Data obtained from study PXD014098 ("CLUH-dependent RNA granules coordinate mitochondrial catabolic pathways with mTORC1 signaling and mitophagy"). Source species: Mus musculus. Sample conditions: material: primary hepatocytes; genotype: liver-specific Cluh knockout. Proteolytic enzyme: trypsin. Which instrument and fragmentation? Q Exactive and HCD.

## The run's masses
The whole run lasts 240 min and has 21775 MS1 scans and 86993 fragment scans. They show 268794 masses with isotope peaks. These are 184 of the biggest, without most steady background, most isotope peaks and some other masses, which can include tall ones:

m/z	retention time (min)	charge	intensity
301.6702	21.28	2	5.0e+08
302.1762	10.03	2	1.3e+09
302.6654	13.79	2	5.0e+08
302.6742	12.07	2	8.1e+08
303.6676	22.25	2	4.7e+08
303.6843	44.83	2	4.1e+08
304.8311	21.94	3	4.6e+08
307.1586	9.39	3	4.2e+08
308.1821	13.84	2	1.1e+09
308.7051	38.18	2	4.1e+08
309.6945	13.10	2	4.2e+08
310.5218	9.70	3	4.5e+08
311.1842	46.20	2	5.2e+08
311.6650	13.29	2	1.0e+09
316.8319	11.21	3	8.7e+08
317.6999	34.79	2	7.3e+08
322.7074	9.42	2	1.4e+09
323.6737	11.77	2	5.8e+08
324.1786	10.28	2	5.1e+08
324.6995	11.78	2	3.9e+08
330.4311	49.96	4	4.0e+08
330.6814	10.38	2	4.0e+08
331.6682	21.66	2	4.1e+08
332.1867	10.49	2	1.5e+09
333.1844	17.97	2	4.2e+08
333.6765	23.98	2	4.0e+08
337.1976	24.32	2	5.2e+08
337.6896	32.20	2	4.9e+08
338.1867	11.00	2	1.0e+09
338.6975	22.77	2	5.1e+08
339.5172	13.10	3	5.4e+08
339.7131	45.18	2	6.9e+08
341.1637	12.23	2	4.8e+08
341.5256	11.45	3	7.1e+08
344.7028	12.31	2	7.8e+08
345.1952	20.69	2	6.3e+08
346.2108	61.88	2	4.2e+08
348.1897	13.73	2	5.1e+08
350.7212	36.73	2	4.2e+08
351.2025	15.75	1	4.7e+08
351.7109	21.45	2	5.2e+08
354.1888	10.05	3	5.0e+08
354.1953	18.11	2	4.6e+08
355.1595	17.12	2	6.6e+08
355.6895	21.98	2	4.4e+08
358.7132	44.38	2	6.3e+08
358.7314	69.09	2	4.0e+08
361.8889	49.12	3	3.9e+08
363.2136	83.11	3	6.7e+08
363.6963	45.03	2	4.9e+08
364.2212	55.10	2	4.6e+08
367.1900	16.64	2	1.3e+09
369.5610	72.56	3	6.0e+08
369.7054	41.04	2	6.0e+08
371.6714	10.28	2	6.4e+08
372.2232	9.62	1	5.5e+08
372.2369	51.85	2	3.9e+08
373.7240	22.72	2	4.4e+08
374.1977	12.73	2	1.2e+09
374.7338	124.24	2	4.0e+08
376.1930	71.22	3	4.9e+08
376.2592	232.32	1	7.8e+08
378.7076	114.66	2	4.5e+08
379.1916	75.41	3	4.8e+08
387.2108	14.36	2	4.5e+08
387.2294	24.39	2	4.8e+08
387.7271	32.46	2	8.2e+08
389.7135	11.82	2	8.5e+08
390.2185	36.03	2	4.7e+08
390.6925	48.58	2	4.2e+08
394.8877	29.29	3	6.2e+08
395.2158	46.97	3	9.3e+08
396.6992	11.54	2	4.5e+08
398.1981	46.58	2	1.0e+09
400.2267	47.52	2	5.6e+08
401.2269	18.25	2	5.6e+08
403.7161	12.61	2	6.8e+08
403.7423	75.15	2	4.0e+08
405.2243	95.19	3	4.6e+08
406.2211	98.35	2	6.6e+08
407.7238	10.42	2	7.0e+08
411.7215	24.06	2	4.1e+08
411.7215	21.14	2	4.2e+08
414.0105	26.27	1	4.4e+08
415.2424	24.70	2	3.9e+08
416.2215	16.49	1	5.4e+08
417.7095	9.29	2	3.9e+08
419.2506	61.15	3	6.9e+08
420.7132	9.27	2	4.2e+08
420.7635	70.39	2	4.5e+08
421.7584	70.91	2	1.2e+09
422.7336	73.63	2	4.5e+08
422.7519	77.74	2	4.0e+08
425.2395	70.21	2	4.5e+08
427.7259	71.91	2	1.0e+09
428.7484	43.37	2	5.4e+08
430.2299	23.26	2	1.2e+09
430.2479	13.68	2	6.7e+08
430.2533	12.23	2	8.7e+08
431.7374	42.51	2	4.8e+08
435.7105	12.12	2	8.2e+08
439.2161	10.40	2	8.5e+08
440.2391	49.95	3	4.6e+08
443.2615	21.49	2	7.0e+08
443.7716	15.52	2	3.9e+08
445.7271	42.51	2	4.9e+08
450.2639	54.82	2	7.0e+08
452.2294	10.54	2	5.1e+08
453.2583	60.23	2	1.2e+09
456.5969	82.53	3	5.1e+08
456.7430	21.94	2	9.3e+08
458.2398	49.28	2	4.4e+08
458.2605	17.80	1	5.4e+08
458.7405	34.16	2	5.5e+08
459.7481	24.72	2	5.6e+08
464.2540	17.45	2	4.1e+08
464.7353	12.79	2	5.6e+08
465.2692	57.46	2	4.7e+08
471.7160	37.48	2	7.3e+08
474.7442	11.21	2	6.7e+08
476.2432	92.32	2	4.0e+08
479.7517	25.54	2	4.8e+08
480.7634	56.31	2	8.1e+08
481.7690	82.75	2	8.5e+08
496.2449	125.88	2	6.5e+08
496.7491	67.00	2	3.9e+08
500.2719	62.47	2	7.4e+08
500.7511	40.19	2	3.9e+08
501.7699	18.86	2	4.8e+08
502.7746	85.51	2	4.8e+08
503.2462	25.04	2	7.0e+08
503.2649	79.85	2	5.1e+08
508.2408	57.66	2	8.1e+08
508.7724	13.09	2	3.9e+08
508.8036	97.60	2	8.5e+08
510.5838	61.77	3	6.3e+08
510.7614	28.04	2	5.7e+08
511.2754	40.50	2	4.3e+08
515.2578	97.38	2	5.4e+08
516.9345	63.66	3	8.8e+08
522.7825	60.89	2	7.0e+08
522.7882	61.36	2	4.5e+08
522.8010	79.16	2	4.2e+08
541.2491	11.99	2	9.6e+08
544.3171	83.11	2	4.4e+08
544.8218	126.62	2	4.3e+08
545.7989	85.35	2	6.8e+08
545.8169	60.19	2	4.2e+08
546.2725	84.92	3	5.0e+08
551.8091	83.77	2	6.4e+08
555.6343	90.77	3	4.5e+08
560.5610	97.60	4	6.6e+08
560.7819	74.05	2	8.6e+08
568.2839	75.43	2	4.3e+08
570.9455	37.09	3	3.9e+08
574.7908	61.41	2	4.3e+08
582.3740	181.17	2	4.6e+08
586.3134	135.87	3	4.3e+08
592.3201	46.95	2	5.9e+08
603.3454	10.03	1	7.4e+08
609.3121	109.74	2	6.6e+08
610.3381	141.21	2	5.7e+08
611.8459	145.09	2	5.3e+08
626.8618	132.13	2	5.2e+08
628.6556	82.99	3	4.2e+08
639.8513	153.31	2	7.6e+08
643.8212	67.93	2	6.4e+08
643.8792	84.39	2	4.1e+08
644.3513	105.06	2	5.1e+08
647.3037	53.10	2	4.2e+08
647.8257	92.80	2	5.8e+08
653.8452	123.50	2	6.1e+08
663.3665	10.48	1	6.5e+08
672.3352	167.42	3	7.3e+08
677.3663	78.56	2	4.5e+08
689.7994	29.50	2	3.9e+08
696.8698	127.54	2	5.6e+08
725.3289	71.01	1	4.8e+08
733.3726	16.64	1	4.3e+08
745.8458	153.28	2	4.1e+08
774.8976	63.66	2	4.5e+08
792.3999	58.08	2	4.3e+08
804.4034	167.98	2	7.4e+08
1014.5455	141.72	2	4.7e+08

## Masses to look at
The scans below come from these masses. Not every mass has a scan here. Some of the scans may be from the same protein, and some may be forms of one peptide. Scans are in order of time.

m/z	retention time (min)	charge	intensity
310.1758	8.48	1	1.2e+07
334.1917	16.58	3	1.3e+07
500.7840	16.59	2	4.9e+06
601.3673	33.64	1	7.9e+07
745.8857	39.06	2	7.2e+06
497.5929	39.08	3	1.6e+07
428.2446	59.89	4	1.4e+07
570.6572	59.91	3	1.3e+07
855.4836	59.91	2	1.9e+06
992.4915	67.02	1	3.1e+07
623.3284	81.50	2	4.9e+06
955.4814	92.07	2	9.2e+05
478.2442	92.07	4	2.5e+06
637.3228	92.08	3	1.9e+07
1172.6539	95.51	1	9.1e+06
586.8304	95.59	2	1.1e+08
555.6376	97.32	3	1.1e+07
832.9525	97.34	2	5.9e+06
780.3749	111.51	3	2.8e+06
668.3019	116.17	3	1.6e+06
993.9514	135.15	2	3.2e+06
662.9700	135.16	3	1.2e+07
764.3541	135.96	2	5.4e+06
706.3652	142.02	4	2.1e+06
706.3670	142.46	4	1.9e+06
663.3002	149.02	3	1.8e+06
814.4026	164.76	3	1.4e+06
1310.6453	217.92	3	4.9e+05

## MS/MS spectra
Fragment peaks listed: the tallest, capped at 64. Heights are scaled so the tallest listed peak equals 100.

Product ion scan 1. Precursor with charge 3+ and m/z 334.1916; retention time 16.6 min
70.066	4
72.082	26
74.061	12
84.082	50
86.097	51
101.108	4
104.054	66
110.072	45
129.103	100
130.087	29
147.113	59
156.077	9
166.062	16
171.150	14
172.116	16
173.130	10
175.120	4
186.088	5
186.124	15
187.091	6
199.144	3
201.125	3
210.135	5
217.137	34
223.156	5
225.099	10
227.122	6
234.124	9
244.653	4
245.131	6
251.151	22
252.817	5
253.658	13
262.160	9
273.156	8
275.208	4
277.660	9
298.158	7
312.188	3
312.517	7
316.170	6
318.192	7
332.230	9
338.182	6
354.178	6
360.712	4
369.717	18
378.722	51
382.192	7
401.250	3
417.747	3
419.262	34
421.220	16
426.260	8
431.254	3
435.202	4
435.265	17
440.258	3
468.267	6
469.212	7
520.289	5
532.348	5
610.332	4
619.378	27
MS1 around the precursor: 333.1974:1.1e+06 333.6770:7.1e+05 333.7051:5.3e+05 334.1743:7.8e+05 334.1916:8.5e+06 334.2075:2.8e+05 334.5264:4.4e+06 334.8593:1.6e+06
Peaks accounted for: y1 +K (147.11), y1^2 (74.06), y2 +K (275.21), y3 +G (332.23), y4 +S (419.26), y4^2 (210.14), y5 +L (532.35), y6 +S (619.38), y7^2 +H (378.72), y7^3 (252.82), y8^2 +I (435.27), b2 +MI (245.13), b3 +H (382.19), y1-18 (129.10), y1-17 (130.09), y4-18 (401.25), y7-18^2 (369.72), y8-18^2 (426.26), b2-18 (227.12), a2 (217.14), int SL-28 (173.13), int GK (186.12), int SL (201.13), int IH-28 (223.16), int HS (225.10), int IH (251.15), int SGK (273.16), int IHS (338.18), imm. K-17 (84.08), imm. L/I (86.10), imm. K (101.11), imm. M (104.05), imm. H (110.07)
Best hit: MIHSLSGKK, confident, 99%
From: Kynurenine 3-monooxygenase (Kmo, Q91WN4)

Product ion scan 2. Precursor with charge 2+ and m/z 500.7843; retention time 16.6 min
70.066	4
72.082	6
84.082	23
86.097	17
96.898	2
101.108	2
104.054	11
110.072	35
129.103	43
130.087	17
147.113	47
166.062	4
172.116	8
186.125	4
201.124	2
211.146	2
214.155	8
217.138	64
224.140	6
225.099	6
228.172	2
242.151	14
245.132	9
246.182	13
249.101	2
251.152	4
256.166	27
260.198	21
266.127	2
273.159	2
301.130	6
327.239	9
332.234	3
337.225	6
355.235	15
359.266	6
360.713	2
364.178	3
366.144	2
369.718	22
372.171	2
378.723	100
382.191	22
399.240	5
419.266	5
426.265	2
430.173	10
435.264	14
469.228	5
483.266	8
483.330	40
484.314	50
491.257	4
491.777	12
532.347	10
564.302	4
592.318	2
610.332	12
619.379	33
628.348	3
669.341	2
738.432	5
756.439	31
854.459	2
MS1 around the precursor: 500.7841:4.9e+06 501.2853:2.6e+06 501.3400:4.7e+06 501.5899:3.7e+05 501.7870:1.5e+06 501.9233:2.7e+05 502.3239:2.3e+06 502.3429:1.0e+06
The same neutral mass as scan 1, in a different charge state and at about the same time. Shared peaks include scan 1's b3, y1, y3, y4, y5, y6, y7^2 and y8^2.
Peaks accounted for: y1 +K (147.11), y3 +GK (332.23), y4 +S (419.27), y5 +L (532.35), y6 +S (619.38), y7 +H (756.44), y7^2 (378.72), y8^2 +I (435.26), b2 +MI (245.13), b3 +H (382.19), b4 +S (469.23), b6 +LS (669.34), b8 +GK (854.46), y1-18 (129.10), y1-17 (130.09), y7-18 (738.43), y7-18^2 (369.72), b3-18 (364.18), b5-18 (564.30), a2 (217.14), precursor-18^2 (491.78), int GK (186.13), int SL (201.12), int HS (225.10), int IH (251.15), int SGK (273.16), imm. K-17 (84.08), imm. L/I (86.10), imm. K (101.11), imm. M (104.05), imm. H (110.07)
Best hit: MIHSLSGKK, confident, 99%
From: Kynurenine 3-monooxygenase (Kmo, Q91WN4)

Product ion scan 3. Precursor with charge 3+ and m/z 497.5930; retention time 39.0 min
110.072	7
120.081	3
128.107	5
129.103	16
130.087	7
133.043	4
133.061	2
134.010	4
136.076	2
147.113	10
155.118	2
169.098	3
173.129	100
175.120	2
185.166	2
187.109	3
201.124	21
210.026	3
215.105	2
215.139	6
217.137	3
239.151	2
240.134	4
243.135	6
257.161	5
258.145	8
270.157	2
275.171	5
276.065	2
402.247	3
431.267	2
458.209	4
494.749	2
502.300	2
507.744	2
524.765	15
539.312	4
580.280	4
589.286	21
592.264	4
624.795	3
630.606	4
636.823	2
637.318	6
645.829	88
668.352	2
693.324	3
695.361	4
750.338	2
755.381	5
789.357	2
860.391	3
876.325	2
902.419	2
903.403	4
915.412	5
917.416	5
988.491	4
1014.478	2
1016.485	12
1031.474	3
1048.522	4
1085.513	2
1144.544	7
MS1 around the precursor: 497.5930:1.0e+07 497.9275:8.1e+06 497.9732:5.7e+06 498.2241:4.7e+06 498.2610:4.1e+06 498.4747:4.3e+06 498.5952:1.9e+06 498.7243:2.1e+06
Peaks accounted for: y1 +K (147.11), y2 +Q (275.17), y5 +AGV (502.30), y9 (1048.52), y9^2 (524.77), y10^2 +E (589.29), y11^2 +I (645.83), y12^2 +V (695.36), b2 +TV (201.12), y1-18 (129.10), y1-17 (130.09), y2-18 (257.16), y2-17 (258.15), y10-18^2 (580.28), y11-18^2 (636.82), y11-17^2 (637.32), a2 (173.13), int IE-28 (215.14), int IE (243.14), imm. C(cam) (133.04)
Best hit: TVIETC[Carbamidomethyl]REAGVQK, confident, 99%
From: Sterol-4-alpha-carboxylate 3-dehydrogenase, decarboxylating (Nsdhl, Q9R1J0)
Probable co-eluting peptide: VDC[Carbamidomethyl]TQHYAVC[Carbamidomethyl]SEHQVR (4+), giving y1 (175.12), b2 (215.11), y3 (402.25), y5 (668.35), y6 (755.38), y7 (915.41), y8 (1014.48), y9 (1085.51)

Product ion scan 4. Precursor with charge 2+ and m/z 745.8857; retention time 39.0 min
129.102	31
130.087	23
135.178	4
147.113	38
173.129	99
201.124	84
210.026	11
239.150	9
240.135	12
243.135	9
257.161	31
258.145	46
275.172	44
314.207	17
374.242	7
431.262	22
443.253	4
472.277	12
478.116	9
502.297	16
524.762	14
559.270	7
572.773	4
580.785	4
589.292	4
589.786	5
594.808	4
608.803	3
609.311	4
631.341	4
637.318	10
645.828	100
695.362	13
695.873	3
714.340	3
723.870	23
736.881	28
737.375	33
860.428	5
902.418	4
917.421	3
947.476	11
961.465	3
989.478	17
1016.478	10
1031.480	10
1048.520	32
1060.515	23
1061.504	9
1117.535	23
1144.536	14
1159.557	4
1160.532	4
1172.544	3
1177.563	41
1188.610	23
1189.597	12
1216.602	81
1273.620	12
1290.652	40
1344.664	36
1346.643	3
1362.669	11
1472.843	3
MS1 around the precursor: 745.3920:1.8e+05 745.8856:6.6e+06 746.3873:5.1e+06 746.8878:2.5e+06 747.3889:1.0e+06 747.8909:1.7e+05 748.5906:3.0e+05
The same neutral mass as scan 3, at another charge and at about the same time. Recurring here: scan 3's y1, y2, y5, y9, y9^2, y10^2, y11^2 and y12^2.
Peaks accounted for: y1 +K (147.11), y2 +Q (275.17), y3 +V (374.24), y4 +G (431.26), y5 +A (502.30), y6 +E (631.34), y8 +C[Carbamidomethyl]R (947.48), y9 +T (1048.52), y9^2 (524.76), y10 +E (1177.56), y10^2 (589.29), y11 +I (1290.65), y11^2 (645.83), y12^2 +V (695.36), b2 +TV (201.12), b3 +I (314.21), b4 +E (443.25), b7 +TC[Carbamidomethyl]R (860.43), b8 +E (989.48), b9 +A (1060.52), b10 +G (1117.54), b10^2 (559.27), b11 +V (1216.60), b11^2 (608.80), b12 +Q (1344.66), y1-18 (129.10), y1-17 (130.09), y2-18 (257.16), y2-17 (258.15), y10-18 (1159.56), y10-17 (1160.53), y11-17 (1273.62), y11-17^2 (637.32), a2 (173.13), a11 (1188.61), precursor-18^2 (736.88), precursor-17^2 (737.38), int IE (243.14)
Best hit: TVIETC[Carbamidomethyl]REAGVQK, confident, 99%
From: Sterol-4-alpha-carboxylate 3-dehydrogenase, decarboxylating (Nsdhl, Q9R1J0)

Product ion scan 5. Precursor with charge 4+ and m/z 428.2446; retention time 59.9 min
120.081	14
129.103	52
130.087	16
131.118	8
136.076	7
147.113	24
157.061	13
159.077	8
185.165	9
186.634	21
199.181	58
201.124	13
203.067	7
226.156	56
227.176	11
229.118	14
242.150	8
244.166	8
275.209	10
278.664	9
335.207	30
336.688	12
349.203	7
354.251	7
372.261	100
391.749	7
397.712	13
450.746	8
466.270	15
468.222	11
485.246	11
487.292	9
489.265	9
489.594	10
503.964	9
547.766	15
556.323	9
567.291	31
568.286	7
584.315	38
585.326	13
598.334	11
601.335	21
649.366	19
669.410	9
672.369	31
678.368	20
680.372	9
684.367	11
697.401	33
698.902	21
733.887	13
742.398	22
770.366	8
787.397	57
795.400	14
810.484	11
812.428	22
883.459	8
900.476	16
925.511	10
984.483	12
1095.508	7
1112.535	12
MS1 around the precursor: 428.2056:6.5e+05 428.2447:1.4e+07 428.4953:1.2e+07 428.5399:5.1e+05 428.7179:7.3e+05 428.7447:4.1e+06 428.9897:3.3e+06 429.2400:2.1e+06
Peaks accounted for: y1 +K (147.11), y2 +K (275.21), y3 +P (372.26), y3^2 (186.63), y4 +D (487.29), y5 +N (601.34), y6 +A (672.37), y6^2 (336.69), y7 +D (787.40), y8 +L (900.48), y8^2 (450.75), y12^2 (678.37), y13^2 +Q (742.40), b2 +IL (227.18), b7 (810.48), y1-18 (129.10), y1-17 (130.09), y3-18 (354.25), y7-17 (770.37), y8-17 (883.46), y13-17^2 (733.89), b4-18 (466.27), a2 (199.18), int LD-28 (201.12), int PK (226.16), int LD (229.12), int LQ (242.15), int QERA (485.25)
Best hit: ILQERAVLDANDPKK, confident, 99%
From: Sterol-4-alpha-carboxylate 3-dehydrogenase, decarboxylating (Nsdhl, Q9R1J0)

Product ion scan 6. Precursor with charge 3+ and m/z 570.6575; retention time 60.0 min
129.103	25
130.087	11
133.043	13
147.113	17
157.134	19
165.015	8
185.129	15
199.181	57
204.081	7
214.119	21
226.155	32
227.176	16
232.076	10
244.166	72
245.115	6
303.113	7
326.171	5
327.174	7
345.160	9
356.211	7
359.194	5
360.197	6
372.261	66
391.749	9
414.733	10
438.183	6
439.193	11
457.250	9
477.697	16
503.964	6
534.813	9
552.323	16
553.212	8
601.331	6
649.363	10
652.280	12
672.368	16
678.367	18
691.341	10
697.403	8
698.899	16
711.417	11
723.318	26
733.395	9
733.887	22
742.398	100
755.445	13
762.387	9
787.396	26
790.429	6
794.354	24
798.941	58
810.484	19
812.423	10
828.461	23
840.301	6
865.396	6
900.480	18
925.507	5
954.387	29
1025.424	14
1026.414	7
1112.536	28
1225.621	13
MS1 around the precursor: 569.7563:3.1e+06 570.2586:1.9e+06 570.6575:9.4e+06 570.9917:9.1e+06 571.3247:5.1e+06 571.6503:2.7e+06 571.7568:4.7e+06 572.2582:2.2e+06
The same neutral mass as scan 5, in a different charge state and at about the same time. Recurring here: that scan's y1, y3, y5, y6, y7, y8, y12^2 and y13^2.
Peaks accounted for: y1 +K (147.11), y3 +PK (372.26), y5 +ND (601.33), y6 +A (672.37), y7 +D (787.40), y8 +L (900.48), y12^2 (678.37), y13^2 +Q (742.40), y14^2 +L (798.94), b2 +IL (227.18), b6 (711.42), b6^2 (356.21), b7 +V (810.48), y1-18 (129.10), y1-17 (130.09), y13-18^2 (733.40), y13-17^2 (733.89), y14-17^2 (790.43), a2 (199.18), int PK (226.16)
Best hit: ILQERAVLDANDPKK, confident, 98%
From: Sterol-4-alpha-carboxylate 3-dehydrogenase, decarboxylating (Nsdhl, Q9R1J0)

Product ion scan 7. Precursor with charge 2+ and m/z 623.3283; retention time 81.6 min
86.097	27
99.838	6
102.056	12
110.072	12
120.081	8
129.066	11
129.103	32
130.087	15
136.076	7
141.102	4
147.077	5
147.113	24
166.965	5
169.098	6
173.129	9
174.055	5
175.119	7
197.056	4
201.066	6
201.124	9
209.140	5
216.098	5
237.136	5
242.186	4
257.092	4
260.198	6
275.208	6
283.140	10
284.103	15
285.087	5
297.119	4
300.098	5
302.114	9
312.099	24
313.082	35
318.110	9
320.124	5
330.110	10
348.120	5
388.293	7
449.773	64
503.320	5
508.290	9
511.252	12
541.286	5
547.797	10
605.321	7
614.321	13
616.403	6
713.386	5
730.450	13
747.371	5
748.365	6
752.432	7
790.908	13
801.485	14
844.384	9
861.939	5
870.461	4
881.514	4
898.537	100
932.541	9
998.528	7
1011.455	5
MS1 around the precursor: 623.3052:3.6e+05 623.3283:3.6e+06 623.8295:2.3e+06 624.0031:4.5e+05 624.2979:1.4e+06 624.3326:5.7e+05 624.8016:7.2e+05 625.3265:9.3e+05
Peaks accounted for: none made
Best hit: unidentified

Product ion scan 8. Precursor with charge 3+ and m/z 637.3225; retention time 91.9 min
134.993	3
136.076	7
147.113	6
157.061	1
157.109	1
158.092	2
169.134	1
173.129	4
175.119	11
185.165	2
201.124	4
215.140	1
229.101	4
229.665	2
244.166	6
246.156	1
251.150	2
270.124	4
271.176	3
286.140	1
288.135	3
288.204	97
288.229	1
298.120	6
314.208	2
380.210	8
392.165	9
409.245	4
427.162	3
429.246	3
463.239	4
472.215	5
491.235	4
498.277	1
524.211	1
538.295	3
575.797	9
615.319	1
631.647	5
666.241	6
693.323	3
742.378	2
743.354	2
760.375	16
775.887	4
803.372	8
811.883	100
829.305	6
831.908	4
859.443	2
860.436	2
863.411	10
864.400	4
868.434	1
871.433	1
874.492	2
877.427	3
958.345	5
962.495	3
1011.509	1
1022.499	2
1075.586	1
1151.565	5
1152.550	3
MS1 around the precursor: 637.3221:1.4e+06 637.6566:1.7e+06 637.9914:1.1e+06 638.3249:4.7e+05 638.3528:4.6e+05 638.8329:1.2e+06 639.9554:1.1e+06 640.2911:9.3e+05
Peaks accounted for: y1 +R (175.12), y2 +I (288.20), y6^2 (380.21), y9^2 +VYE (575.80), y14^2 (877.43), b6 (760.38), b7 +V (859.44), b8 +Y (1022.50), b13^2 (811.88), y1-18 (157.11), y1-17 (158.09), y2-17 (271.18), y7-17 (871.43), b6-17 (743.35), b13-17^2 (803.37), precursor-17^3 (631.65), int ARED (472.22), imm. Y (136.08)
Best hit: RNFQVDVYEAREDIR, confident, 99%
From: Kynurenine 3-monooxygenase (Kmo, Q91WN4)

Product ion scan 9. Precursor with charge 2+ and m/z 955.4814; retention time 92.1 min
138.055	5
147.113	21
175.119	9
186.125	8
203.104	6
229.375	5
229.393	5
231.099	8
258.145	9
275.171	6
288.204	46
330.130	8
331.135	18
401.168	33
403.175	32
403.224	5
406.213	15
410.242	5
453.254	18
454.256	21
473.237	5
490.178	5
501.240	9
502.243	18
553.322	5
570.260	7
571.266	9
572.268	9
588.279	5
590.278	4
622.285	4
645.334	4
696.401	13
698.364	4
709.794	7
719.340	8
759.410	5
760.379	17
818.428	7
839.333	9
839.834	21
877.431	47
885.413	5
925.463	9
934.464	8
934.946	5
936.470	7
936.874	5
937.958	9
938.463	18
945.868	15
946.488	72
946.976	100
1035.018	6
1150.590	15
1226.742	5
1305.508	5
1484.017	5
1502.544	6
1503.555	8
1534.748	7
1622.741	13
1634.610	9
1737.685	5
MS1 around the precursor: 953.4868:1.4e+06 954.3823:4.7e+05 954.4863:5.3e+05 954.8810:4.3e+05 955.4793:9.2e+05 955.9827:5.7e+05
The same neutral mass as scan 8, in a different charge state and at about the same time. Shared peaks include scan 8's b6, y1, y2 and y14^2.
Peaks accounted for: y1 +R (175.12), y2 +I (288.20), y3 +D (403.22), y6 +ARE (759.41), y9 +VYE (1150.59), y14^2 (877.43), b6 (760.38), b13 (1622.74), precursor-18^2 (946.49), precursor-17^2 (946.98)
Best hit: RNFQVDVYEAREDIR, confident, 99%
From: Kynurenine 3-monooxygenase (Kmo, Q91WN4)

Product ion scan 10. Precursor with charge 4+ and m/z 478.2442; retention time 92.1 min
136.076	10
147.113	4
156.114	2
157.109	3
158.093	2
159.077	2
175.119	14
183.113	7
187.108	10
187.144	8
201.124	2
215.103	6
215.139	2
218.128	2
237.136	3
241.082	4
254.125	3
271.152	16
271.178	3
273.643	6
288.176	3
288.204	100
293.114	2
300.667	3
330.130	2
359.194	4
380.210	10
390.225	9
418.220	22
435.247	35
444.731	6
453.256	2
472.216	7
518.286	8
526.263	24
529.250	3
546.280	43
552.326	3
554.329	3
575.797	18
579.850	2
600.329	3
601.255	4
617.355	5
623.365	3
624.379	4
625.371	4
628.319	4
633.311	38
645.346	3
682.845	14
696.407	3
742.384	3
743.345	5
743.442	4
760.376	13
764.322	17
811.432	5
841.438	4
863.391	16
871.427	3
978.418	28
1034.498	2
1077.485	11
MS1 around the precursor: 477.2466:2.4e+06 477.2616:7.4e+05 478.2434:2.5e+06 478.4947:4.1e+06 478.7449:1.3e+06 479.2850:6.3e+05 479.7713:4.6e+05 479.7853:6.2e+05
Same neutral mass as scan 9, at another charge and at about the same time. Shared peaks include scan 9's b6, y1 and y2.
Peaks accounted for: y1 +R (175.12), y2 +I (288.20), y6^2 (380.21), y7^2 +E (444.73), y8^2 +Y (526.26), y9^2 +V (575.80), y10^2 +D (633.31), y11^2 +V (682.85), b2 +RN (271.15), b3 +F (418.22), b4 +Q (546.28), b4^2 (273.64), b5 +V (645.35), b6 +D (760.38), y1-18 (157.11), y1-17 (158.09), y2-17 (271.18), y6-17 (742.38), y7-17 (871.43), y8-17 (1034.50), b2-17 (254.13), b4-17 (529.25), b5-17 (628.32), b6-17 (743.35), b7-18 (841.44), a3 (390.23), a4 (518.29), a5 (617.36), int VD-28 (187.11), int VD (215.10), int YE (293.11), int ARED (472.22), imm. Y (136.08)
Best hit: RNFQVDVYEAREDIR, confident, 99%
From: Kynurenine 3-monooxygenase (Kmo, Q91WN4)

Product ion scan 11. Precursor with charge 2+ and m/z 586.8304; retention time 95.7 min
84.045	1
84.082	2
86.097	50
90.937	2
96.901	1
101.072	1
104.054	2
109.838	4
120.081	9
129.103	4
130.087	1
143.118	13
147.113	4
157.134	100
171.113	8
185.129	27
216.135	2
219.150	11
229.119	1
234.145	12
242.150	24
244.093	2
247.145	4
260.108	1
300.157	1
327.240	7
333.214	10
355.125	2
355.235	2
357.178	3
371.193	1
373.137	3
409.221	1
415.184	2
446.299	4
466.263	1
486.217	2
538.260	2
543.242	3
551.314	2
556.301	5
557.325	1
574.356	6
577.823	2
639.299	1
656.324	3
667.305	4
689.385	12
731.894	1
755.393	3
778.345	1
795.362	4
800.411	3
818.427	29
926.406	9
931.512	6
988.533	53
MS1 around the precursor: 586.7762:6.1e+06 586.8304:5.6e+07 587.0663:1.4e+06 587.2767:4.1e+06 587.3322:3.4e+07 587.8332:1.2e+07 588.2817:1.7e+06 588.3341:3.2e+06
Peaks accounted for: y1 +K (147.11), y2 +S (234.15), y3 +V (333.21), y4 +I (446.30), y5 +Q (574.36), y6 +D (689.39), y7 +E (818.43), y8 +L (931.51), y8^2 (466.26), y9 +G (988.53), y10^2 +I (551.31), b2 +AI (185.13), b3 +G (242.15), b4 +L (355.24), y1-18 (129.10), y1-17 (130.09), y2-18 (216.14), y5-17 (557.33), y7-18 (800.41), a2 (157.13), a4 (327.24), precursor-18^2 (577.82), int IG-28 (143.12), int IG (171.11), int DQ (244.09), int GLE (300.16), int EDQ-18 (355.13), int DQI (357.18), int EDQ (373.14), int GLED (415.18), int LEDQ (486.22), imm. E-18 (84.05), imm. K-17 (84.08), imm. L/I (86.10), imm. Q (101.07)
Best hit: AIGLEDQIVSK, confident, 99%
From: Kynurenine 3-monooxygenase (Kmo, Q91WN4)

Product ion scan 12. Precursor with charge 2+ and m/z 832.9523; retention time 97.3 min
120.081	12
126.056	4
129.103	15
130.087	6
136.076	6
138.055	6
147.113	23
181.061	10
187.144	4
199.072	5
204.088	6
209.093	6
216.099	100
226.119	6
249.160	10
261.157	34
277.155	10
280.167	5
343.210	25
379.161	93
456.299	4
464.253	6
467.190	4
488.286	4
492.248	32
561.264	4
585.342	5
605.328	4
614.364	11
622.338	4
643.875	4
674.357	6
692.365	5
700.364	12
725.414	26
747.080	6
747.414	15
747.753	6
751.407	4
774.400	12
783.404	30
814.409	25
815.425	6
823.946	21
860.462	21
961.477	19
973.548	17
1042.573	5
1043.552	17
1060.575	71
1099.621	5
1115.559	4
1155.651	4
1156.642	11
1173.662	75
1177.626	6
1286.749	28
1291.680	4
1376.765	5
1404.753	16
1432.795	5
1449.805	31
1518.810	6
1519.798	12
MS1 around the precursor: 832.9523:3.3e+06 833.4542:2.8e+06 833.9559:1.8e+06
Peaks accounted for: y1 +K (147.11), y2 +N (261.16), y4 +NL (488.29), y7 +SRE (860.46), y8 +I (973.55), y9 +S (1060.58), y10 +L (1173.66), y11 +I (1286.75), y11^2 (643.88), y12 +Y (1449.81), y12^2 (725.41), b2 +SQ (216.10), b3 +Y (379.16), b4 +I (492.25), b5 +L (605.33), b6 +S (692.37), b10 (1177.63), b11 +N (1291.68), b12 +L (1404.75), b13 +N (1518.81), y1-18 (129.10), y1-17 (130.09), y9-18 (1042.57), y9-17 (1043.55), y10-18 (1155.65), y10-17 (1156.64), y12-17 (1432.80), b2-17 (199.07), b6-18 (674.36), a4 (464.25), a12 (1376.77), precursor-18^2 (823.95), int YI-28 (249.16), int YI (277.16), imm. Y (136.08)
Best hit: SQYILSISRENLNK, confident, 99%
From: Kynurenine 3-monooxygenase (Kmo, Q91WN4)

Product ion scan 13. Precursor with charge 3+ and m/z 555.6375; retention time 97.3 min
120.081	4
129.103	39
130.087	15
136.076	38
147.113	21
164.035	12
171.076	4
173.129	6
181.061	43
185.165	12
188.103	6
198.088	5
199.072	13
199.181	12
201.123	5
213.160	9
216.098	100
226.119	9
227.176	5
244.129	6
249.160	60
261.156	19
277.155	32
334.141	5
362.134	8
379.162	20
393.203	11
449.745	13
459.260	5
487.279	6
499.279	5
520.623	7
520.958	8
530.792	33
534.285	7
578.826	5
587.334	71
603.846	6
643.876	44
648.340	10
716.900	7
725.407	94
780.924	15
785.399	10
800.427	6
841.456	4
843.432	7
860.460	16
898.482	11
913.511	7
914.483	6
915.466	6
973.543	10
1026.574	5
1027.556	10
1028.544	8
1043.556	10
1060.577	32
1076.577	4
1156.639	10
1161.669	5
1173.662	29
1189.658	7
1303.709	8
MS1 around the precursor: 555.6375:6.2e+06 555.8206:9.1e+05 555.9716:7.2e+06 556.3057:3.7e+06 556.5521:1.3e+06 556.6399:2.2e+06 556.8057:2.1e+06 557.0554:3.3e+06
Same neutral mass as scan 12, in a different charge state and at about the same time. Shared peaks include that scan's y1, y2, y7, y8, y9, y10, y11^2 and y12^2.
Peaks accounted for: y1 +K (147.11), y2 +N (261.16), y7 (860.46), y8 +I (973.54), y8^2 (487.28), y9 +S (1060.58), y9^2 (530.79), y10 +L (1173.66), y10^2 (587.33), y11^2 +I (643.88), y12^2 +Y (725.41), b2 +SQ (216.10), b3 +Y (379.16), y1-18 (129.10), y1-17 (130.09), y2-17 (244.13), y7-17 (843.43), y9-17 (1043.56), y10-17 (1156.64), y10-17^2 (578.83), y12-17^2 (716.90), y13-17^2 (780.92), b2-18 (198.09), b2-17 (199.07), b3-17 (362.13), a2 (188.10), int LS-28 (173.13), int IL-28 (199.18), int LS (201.12), int IL (227.18), int YI-28 (249.16), int YI (277.16), imm. Y (136.08)
Best hit: SQYILSISRENLNK, confident, 99%
From: Kynurenine 3-monooxygenase (Kmo, Q91WN4)

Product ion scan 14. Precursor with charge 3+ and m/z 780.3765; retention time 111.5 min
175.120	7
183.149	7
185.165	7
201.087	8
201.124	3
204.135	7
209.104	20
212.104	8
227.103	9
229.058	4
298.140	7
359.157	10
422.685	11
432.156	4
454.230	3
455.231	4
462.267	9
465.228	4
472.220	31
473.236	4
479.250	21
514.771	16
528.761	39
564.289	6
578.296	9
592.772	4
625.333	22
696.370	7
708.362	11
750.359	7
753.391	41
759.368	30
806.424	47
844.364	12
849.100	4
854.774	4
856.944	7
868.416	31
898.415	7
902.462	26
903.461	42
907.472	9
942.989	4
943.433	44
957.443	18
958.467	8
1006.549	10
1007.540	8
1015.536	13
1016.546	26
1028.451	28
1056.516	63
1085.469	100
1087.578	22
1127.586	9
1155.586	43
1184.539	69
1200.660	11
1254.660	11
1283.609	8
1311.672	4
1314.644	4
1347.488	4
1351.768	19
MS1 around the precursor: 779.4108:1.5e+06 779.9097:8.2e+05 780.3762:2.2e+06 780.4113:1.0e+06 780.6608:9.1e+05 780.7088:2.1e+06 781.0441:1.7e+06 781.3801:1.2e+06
Peaks accounted for: y1 +R (175.12), y4 +STV (462.27), y5 +Y (625.33), y6 +A (696.37), y7 +G (753.39), y8 +D (868.42), y9 +C[Carbamidomethyl] (1028.45), y10 +G (1085.47), y11 +V (1184.54), y11^2 (592.77), y12 +V (1283.61), b8 (943.43), b8^2 (472.22), b9 +L (1056.52), b9^2 (528.76), b10 +V (1155.59), b10^2 (578.30), b11 +V (1254.66), b12 +G (1311.67), a10 (1127.59), int VT (201.12), int VGC[Carbamidomethyl]D (432.16)
Best hit: VPRDVTC[Carbamidomethyl]DLVVGC[Carbamidomethyl]DGAYSTVR, confident, 99%
From: Kynurenine 3-monooxygenase (Kmo, Q91WN4)

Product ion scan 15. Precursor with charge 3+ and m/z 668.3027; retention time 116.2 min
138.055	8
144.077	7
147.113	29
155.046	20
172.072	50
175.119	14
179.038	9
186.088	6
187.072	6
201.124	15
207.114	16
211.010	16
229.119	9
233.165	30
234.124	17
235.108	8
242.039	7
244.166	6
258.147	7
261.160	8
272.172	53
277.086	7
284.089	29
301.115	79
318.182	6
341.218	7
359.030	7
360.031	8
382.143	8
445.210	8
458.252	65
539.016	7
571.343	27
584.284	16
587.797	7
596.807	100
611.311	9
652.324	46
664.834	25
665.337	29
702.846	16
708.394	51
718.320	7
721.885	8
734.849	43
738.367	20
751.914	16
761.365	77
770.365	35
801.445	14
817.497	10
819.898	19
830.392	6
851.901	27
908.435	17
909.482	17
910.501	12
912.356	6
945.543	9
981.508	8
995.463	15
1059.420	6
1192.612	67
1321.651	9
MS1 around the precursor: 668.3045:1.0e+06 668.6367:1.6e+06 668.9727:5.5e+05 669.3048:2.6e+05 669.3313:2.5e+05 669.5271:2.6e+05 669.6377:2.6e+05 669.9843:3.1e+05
Peaks accounted for: y1 +R (175.12), y2 +P (272.17), y3 +W (458.25), y5 +HI (708.39), y7 +C[Carbamidomethyl]L (981.51), y9 +PN (1192.61), y9^2 (596.81), y10 +E (1321.65), y11^2 +M[Oxidation] (734.85), y12^2 +A (770.37), y13^2 +Y (851.90), b2 +NG (172.07), b3 +E (301.12), y10-18^2 (652.32), y11-64^2 (702.85), y12-64^2 (738.37), y12-18^2 (761.37), y13-64^2 (819.90), b2-17 (155.05), b3-17 (284.09), a2 (144.08), int GE (187.07), int YA-28 (207.11), int YA (235.11), int M[Oxidation]E (277.09), int YAM[Oxidation] (382.14)
Best hit: NGEYAM[Oxidation]EPNC[Carbamidomethyl]LHIWPR, confident, 99%
From: Kynurenine 3-monooxygenase (Kmo, Q91WN4)

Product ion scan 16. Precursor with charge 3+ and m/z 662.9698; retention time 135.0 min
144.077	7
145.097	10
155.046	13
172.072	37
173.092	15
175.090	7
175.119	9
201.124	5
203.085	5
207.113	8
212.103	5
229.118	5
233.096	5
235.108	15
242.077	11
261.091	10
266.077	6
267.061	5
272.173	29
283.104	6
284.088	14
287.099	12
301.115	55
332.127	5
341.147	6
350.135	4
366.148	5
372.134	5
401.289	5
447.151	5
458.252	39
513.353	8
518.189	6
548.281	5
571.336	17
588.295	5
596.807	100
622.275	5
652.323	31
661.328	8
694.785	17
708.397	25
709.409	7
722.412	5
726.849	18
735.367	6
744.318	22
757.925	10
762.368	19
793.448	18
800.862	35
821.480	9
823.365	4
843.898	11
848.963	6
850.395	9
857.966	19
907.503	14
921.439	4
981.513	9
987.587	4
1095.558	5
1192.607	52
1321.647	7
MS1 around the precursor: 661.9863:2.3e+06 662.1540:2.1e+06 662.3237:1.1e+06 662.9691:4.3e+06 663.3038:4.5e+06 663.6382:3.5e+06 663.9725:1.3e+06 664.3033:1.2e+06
Against scan 15, this peptide measures about 16.00 Da lighter. The peaks in common include scan 15's y1, y2, y3, y5, y7, y9, y9^2 and y10. Shifted by that mass, divided by the ion's charge: scan 15's y11^2 to 726.85, y12^2 to 762.37, y13^2 to 843.90.
Peaks accounted for: y1 +R (175.12), y2 +P (272.17), y3 +W (458.25), y4 +I (571.34), y5 +H (708.40), y6 +L (821.48), y7 +C[Carbamidomethyl] (981.51), y8 +N (1095.56), y8^2 (548.28), y9 +P (1192.61), y9^2 (596.81), y10 +E (1321.65), y10^2 (661.33), y11^2 +M (726.85), y12^2 +A (762.37), y13^2 +Y (843.90), b2 +NG (172.07), b3 +E (301.12), y9-17^2 (588.30), y10-18^2 (652.32), b2-17 (155.05), b3-18 (283.10), b3-17 (284.09), b4-17 (447.15), b5-17 (518.19), a2 (144.08), int AM-28 (175.09), int AM (203.09), int YA-28 (207.11), int PN (212.10), int ME-28 (233.10), int YA (235.11), int ME (261.09), int AME (332.13), int EPN (341.15), int GEY (350.14), int YAM (366.15), int PNC[Carbamidomethyl] (372.13), int PNC[Carbamidomethyl]LH (622.28), int PNC[Carbamidomethyl]LHI (735.37)
Best hit: NGEYAMEPNC[Carbamidomethyl]LHIWPR, confident, 99%
From: Kynurenine 3-monooxygenase (Kmo, Q91WN4)

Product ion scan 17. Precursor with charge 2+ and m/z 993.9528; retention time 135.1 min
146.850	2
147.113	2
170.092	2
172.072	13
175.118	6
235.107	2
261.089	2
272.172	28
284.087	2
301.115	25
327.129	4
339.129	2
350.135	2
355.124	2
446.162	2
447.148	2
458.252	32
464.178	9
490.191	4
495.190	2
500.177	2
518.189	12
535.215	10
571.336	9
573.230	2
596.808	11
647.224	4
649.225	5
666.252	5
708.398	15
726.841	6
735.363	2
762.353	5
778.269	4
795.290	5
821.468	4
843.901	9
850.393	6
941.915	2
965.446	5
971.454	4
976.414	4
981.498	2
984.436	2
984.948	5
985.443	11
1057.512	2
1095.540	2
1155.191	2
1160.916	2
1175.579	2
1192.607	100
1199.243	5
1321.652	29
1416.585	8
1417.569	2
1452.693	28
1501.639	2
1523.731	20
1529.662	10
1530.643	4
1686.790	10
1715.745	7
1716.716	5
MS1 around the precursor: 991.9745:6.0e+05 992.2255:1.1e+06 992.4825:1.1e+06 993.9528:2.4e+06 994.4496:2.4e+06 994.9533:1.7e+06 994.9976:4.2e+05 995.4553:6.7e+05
Same neutral mass as scan 16, at another charge and at about the same time. Recurring here: that scan's y6, y7, y8, y9, y9^2, y10, y11^2 and y13^2.
Peaks accounted for: y1 +R (175.12), y2 +P (272.17), y3 +W (458.25), y4 +I (571.34), y5 +H (708.40), y6 +L (821.47), y7 +C[Carbamidomethyl] (981.50), y8 +N (1095.54), y9 +P (1192.61), y9^2 (596.81), y10 +E (1321.65), y11 +M (1452.69), y11^2 (726.84), y12 +A (1523.73), y13 +Y (1686.79), y13^2 (843.90), b2 +NG (172.07), b3 +E (301.12), b4 +Y (464.18), b5 +A (535.22), b6 +M (666.25), b7 +E (795.29), b12 (1416.59), b13 +I (1529.66), b14 +W (1715.75), y9-17 (1175.58), b3-17 (284.09), b4-18 (446.16), b4-17 (447.15), b5-17 (518.19), b6-17 (649.23), b7-17 (778.27), precursor-18^2 (984.95), precursor-17^2 (985.44), int YA (235.11), int ME (261.09), int GEY (350.14), int EYAM (495.19), int PNC[Carbamidomethyl]LHI (735.36)
Best hit: NGEYAMEPNC[Carbamidomethyl]LHIWPR, confident, 99%
From: Kynurenine 3-monooxygenase (Kmo, Q91WN4)

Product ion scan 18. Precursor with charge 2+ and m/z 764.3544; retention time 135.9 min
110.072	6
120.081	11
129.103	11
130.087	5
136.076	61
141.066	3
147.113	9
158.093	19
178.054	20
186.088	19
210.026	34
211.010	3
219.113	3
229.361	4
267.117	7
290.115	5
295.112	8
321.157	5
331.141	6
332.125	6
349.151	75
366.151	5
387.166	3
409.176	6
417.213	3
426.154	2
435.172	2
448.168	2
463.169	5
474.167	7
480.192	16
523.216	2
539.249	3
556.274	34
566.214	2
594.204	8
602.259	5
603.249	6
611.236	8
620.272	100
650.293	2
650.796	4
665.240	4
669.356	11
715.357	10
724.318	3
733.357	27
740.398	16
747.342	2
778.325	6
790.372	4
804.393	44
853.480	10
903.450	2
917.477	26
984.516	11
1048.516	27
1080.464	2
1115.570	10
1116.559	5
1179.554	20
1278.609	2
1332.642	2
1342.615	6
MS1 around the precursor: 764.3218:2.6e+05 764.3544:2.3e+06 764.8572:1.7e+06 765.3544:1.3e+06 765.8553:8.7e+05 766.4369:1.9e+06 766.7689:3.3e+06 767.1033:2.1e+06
Peaks accounted for: y1 +K (147.11), y3 +M[Oxidation]D (409.18), y4 +N (523.22), y5 +P (620.27), y6 +L (733.36), y7 +A (804.39), y8 +I (917.48), y9 +M (1048.52), y10 +M (1179.55), y11 +Y (1342.62), b2 +NA (186.09), b3 +Y (349.15), b4 +M (480.19), b5 +M (611.24), b6 +I (724.32), y1-18 (129.10), y1-17 (130.09), y5-64 (556.27), y5-18 (602.26), y5-17 (603.25), y6-64 (669.36), y7-64 (740.40), y8-64 (853.48), y9-64 (984.52), b3-18 (331.14), b3-17 (332.13), b4-17 (463.17), b5-17 (594.20), b7-17 (778.33), a2 (158.09), a3 (321.16), int YM-28 (267.12), int YM (295.11), int AYM (366.15), int YMM (426.15), int PNM[Oxidation]D (474.17), imm. Y (136.08)
Best hit: NAYMMIALPNM[Oxidation]DK, confident, 99%
From: Kynurenine 3-monooxygenase (Kmo, Q91WN4)

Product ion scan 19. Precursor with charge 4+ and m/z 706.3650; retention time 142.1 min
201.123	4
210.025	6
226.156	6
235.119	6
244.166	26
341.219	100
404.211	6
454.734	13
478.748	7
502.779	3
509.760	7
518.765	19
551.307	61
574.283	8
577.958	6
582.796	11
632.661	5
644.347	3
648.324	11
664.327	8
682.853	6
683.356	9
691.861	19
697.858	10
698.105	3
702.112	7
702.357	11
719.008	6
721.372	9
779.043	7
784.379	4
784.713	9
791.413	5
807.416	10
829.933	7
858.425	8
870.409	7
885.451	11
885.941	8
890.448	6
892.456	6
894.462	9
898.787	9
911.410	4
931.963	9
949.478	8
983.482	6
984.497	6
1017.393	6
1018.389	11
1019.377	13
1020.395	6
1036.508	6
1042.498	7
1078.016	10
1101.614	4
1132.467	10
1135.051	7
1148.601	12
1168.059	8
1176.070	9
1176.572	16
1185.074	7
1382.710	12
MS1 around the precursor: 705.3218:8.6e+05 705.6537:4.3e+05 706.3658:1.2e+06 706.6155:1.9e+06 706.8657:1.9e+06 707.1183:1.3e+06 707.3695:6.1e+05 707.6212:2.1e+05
Peaks accounted for: y2 +PK (244.17), y3 +P (341.22), y10 (1148.60), y12 +PH (1382.71), y12^2 (691.86), y14^2 +YI (829.93), y22^3 (898.79), b2 +KP (226.16), b5 +RFD (644.35), b6 +Y (807.42), b6^2 (404.21), b7^2 +T (454.73), b8 +Q (1036.51), b8^2 (518.77), b9^2 +Q (582.80), b10^2 +Y (664.33), b14^3 (577.96), b17^2 +YME (1078.02), b17^3 (719.01), b19^2 +LT (1185.07), y12-18^2 (682.85), y12-17^2 (683.36), y15-17^2 (885.45), y16-17^2 (949.48), b7-18 (890.45), b8-18^2 (509.76), b9-17^2 (574.28), b19-18^2 (1176.07), b19-17^2 (1176.57), precursor-17^4 (702.11), int PH (235.12), precursor-17^4 M+1 (702.36)
Best hit: KPRFDYTQQYIPHGYMELTIPPK, confident, 99%
From: Kynurenine 3-monooxygenase (Kmo, Q91WN4)

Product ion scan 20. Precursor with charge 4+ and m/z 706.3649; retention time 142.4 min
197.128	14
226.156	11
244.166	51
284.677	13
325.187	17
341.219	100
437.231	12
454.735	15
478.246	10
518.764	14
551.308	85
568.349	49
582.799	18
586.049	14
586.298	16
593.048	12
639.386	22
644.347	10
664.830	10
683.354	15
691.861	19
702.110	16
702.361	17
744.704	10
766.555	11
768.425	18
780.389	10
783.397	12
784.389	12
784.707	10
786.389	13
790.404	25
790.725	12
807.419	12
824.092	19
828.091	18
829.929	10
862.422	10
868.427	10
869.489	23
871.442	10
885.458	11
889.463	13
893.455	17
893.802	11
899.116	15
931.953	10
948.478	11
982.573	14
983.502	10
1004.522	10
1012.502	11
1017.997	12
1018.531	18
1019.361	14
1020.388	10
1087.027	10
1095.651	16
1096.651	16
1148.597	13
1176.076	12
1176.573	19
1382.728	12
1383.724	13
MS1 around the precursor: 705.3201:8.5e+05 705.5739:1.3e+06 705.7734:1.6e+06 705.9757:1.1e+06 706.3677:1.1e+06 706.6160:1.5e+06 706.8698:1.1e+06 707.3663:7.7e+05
Same precursor as scan 19 and at about the same time. Recurring here: that scan's b8^2, b9^2, y2, y3, y10, y12, y12^2 and y14^2.
Peaks accounted for: y2 +PK (244.17), y3 +P (341.22), y10 (1148.60), y12 +PH (1382.73), y12^2 (691.86), y14^2 +YI (829.93), b2 +KP (226.16), b5 +RFD (644.35), b6 +Y (807.42), b7^2 +T (454.74), b8^2 +Q (518.76), b9^2 +Q (582.80), b20^3 (828.09), y12-17^2 (683.35), y15-17^2 (885.46), b6-17 (790.40), b19-18^2 (1176.08), b19-17^2 (1176.57), precursor-17^4 (702.11), precursor-17^4 M+1 (702.36), y12 M+1 (1383.72)
Best hit: KPRFDYTQQYIPHGYMELTIPPK, probable, 90%
From: Kynurenine 3-monooxygenase (Kmo, Q91WN4)

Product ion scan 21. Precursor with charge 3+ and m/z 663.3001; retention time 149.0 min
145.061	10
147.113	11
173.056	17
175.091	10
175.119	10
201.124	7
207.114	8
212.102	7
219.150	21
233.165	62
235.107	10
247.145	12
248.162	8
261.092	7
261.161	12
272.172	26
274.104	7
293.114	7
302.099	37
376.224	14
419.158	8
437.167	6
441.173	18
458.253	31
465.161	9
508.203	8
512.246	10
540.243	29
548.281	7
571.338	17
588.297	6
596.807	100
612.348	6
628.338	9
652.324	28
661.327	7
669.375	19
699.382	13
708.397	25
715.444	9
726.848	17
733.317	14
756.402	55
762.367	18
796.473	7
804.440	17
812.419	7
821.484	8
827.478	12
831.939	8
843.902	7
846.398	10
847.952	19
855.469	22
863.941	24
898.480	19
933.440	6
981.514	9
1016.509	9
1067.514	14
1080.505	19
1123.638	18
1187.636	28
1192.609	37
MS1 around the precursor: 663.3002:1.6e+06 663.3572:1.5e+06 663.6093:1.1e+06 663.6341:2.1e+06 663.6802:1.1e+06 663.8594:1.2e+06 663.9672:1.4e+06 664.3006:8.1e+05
Relative to scan 17, the neutral mass is about 0.99 Da heavier. Shared peaks include scan 17's y4, y5, y6, y7, y9, y9^2, y11^2 and y13^2. Moved by the same mass: scan 17's b2 to 173.06, b3 to 302.10, b4 to 465.16.
Peaks accounted for: y1 +R (175.12), y2 +P (272.17), y3 +W (458.25), y4 +I (571.34), y5 +H (708.40), y6 +L (821.48), y7 +C[Carbamidomethyl] (981.51), y8^2 +N (548.28), y9 +P (1192.61), y9^2 (596.81), y10^2 +E (661.33), y11^2 +M (726.85), y12^2 +A (762.37), y13^2 +Y (843.90), b2 +N[Deamidated]G (173.06), b3 +E (302.10), b4 +Y (465.16), y9-17^2 (588.30), y10-18^2 (652.32), a2 (145.06), a3 (274.10), a4 (437.17), int YA-28 (207.11), int PN (212.10), int YA (235.11), int ME (261.09), int EY (293.11)
Best hit: N[Deamidated]GEYAMEPNC[Carbamidomethyl]LHIWPR, confident, 98%
From: Kynurenine 3-monooxygenase (Kmo, Q91WN4)

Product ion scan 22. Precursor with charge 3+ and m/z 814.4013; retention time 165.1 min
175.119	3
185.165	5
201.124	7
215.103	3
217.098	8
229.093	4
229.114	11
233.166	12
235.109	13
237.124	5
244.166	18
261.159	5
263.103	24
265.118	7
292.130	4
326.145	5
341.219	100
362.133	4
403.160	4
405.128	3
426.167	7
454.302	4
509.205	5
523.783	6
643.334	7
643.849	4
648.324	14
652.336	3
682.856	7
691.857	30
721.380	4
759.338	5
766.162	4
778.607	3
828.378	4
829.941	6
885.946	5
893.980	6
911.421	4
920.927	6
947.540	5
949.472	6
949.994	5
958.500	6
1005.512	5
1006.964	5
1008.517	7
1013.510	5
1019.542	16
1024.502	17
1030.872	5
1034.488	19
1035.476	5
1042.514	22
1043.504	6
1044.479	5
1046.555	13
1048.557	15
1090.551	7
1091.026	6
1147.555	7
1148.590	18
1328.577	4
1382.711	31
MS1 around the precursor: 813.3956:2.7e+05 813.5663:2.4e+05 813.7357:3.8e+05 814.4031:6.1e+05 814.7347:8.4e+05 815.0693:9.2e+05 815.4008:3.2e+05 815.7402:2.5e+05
Against scan 20, the neutral mass is about 381.25 Da lighter. Recurring here: scan 20's y2, y3, y10, y12, y12^2 and y14^2. Shifted by that mass: that scan's b5 to 263.10 (b2 here), b6 to 426.17 (b3 here).
Peaks accounted for: y2 +PK (244.17), y3 +P (341.22), y4 +I (454.30), y10 (1148.59), y11^2 +H (643.33), y12 +P (1382.71), y12^2 (691.86), y14^2 +YI (829.94), y15^2 +Q (893.98), y17^2 +TQ (1008.52), y19^2 +DY (1147.56), b2 +FD (263.10), b3 +Y (426.17), y12-18^2 (682.86), y16-17^2 (949.47), b4-18 (509.21), a2 (235.11), int YT-28 (237.12), int YT (265.12), int QY (292.13)
Best hit: FDYTQQYIPHGYMELTIPPK, confident, 99%
From: Kynurenine 3-monooxygenase (Kmo, Q91WN4)

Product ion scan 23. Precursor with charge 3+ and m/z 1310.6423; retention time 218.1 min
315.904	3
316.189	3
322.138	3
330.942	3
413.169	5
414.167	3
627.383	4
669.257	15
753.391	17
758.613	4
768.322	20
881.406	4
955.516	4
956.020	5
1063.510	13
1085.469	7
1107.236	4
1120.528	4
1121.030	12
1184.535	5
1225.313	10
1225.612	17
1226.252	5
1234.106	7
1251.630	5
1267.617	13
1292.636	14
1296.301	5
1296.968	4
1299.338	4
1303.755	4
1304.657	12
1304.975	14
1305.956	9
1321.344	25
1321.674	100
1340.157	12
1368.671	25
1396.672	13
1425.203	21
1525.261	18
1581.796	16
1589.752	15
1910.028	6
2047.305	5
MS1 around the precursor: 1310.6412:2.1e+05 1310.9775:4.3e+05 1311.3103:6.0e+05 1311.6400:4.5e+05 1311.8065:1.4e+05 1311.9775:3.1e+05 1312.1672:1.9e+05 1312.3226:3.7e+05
Peaks accounted for: y7 (753.39), y10 +GC[Carbamidomethyl]D (1085.47), y11 +V (1184.54), y13 +LV (1396.67), y20^2 (1120.53), y22^2 +KV (1234.11), y24^2 +PD (1340.16), y25^2 +G (1368.67), y26^2 +L (1425.20), y28^2 +TV (1525.26), y29^2 +L (1581.80), b6 (669.26), b7 +V (768.32), b8 +L (881.41), b12 (1251.63), b23^2 (1267.62), b10-18 (1063.51), precursor-17^3 (1304.98), int AYS (322.14), int PEEG (413.17)
Best hit: C[Pyro-carbamidomethyl]IPEEGVLTVLGPDKVPRDVTC[Carbamidomethyl]DLVVGC[Carbamidomethyl]DGAYSTVR, unlikely, 35%; alternatively another sequence or form, likely, 65%
From: Kynurenine 3-monooxygenase (Kmo, Q91WN4), if the peptide is right

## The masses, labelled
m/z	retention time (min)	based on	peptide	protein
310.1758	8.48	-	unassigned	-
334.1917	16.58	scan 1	MIHSLSGKK	Kmo
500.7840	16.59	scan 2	MIHSLSGKK	Kmo
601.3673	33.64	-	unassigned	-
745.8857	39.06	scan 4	TVIETC[Carbamidomethyl]REAGVQK	Nsdhl
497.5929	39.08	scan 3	TVIETC[Carbamidomethyl]REAGVQK	Nsdhl
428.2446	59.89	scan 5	ILQERAVLDANDPKK	Nsdhl
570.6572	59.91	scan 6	ILQERAVLDANDPKK	Nsdhl
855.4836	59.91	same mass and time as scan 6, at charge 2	ILQERAVLDANDPKK	Nsdhl
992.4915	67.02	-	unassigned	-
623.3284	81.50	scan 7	unassigned	-
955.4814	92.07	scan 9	RNFQVDVYEAREDIR	Kmo
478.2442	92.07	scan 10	RNFQVDVYEAREDIR	Kmo
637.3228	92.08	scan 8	RNFQVDVYEAREDIR	Kmo
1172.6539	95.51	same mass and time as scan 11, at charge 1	AIGLEDQIVSK	Kmo
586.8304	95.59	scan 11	AIGLEDQIVSK	Kmo
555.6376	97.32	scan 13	SQYILSISRENLNK	Kmo
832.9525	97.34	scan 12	SQYILSISRENLNK	Kmo
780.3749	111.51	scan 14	VPRDVTC[Carbamidomethyl]DLVVGC[Carbamidomethyl]DGAYSTVR	Kmo
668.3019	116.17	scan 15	NGEYAM[Oxidation]EPNC[Carbamidomethyl]LHIWPR	Kmo
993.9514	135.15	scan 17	NGEYAMEPNC[Carbamidomethyl]LHIWPR	Kmo
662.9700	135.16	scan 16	NGEYAMEPNC[Carbamidomethyl]LHIWPR	Kmo
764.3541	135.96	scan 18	NAYMMIALPNM[Oxidation]DK	Kmo
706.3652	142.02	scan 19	KPRFDYTQQYIPHGYMELTIPPK	Kmo
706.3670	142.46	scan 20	KPRFDYTQQYIPHGYMELTIPPK	Kmo
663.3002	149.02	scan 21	N[Deamidated]GEYAMEPNC[Carbamidomethyl]LHIWPR	Kmo
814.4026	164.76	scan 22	FDYTQQYIPHGYMELTIPPK	Kmo
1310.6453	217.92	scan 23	C[Pyro-carbamidomethyl]IPEEGVLTVLGPDKVPRDVTC[Carbamidomethyl]DLVVGC[Carbamidomethyl]DGAYSTVR (only a guess)	Kmo, if the peptide is right

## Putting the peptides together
- Scans 1, 2, 8, 9, 10, 11, 12, 13, 14, 15, 16, 17, 18, 19, 20, 21 and 22: 9 peptides of Kynurenine 3-monooxygenase (Kmo, Q91WN4). These scans cover residues 30-44, 68-78, 86-94, 103-116, 154-174 and 180-231 of its 479 residues. Scan 23 may belong here too.
- Scans 3, 4, 5 and 6: 2 peptides of Sterol-4-alpha-carboxylate 3-dehydrogenase, decarboxylating (Nsdhl, Q9R1J0). These scans cover residues 116-128 and 166-180 of its 362 residues.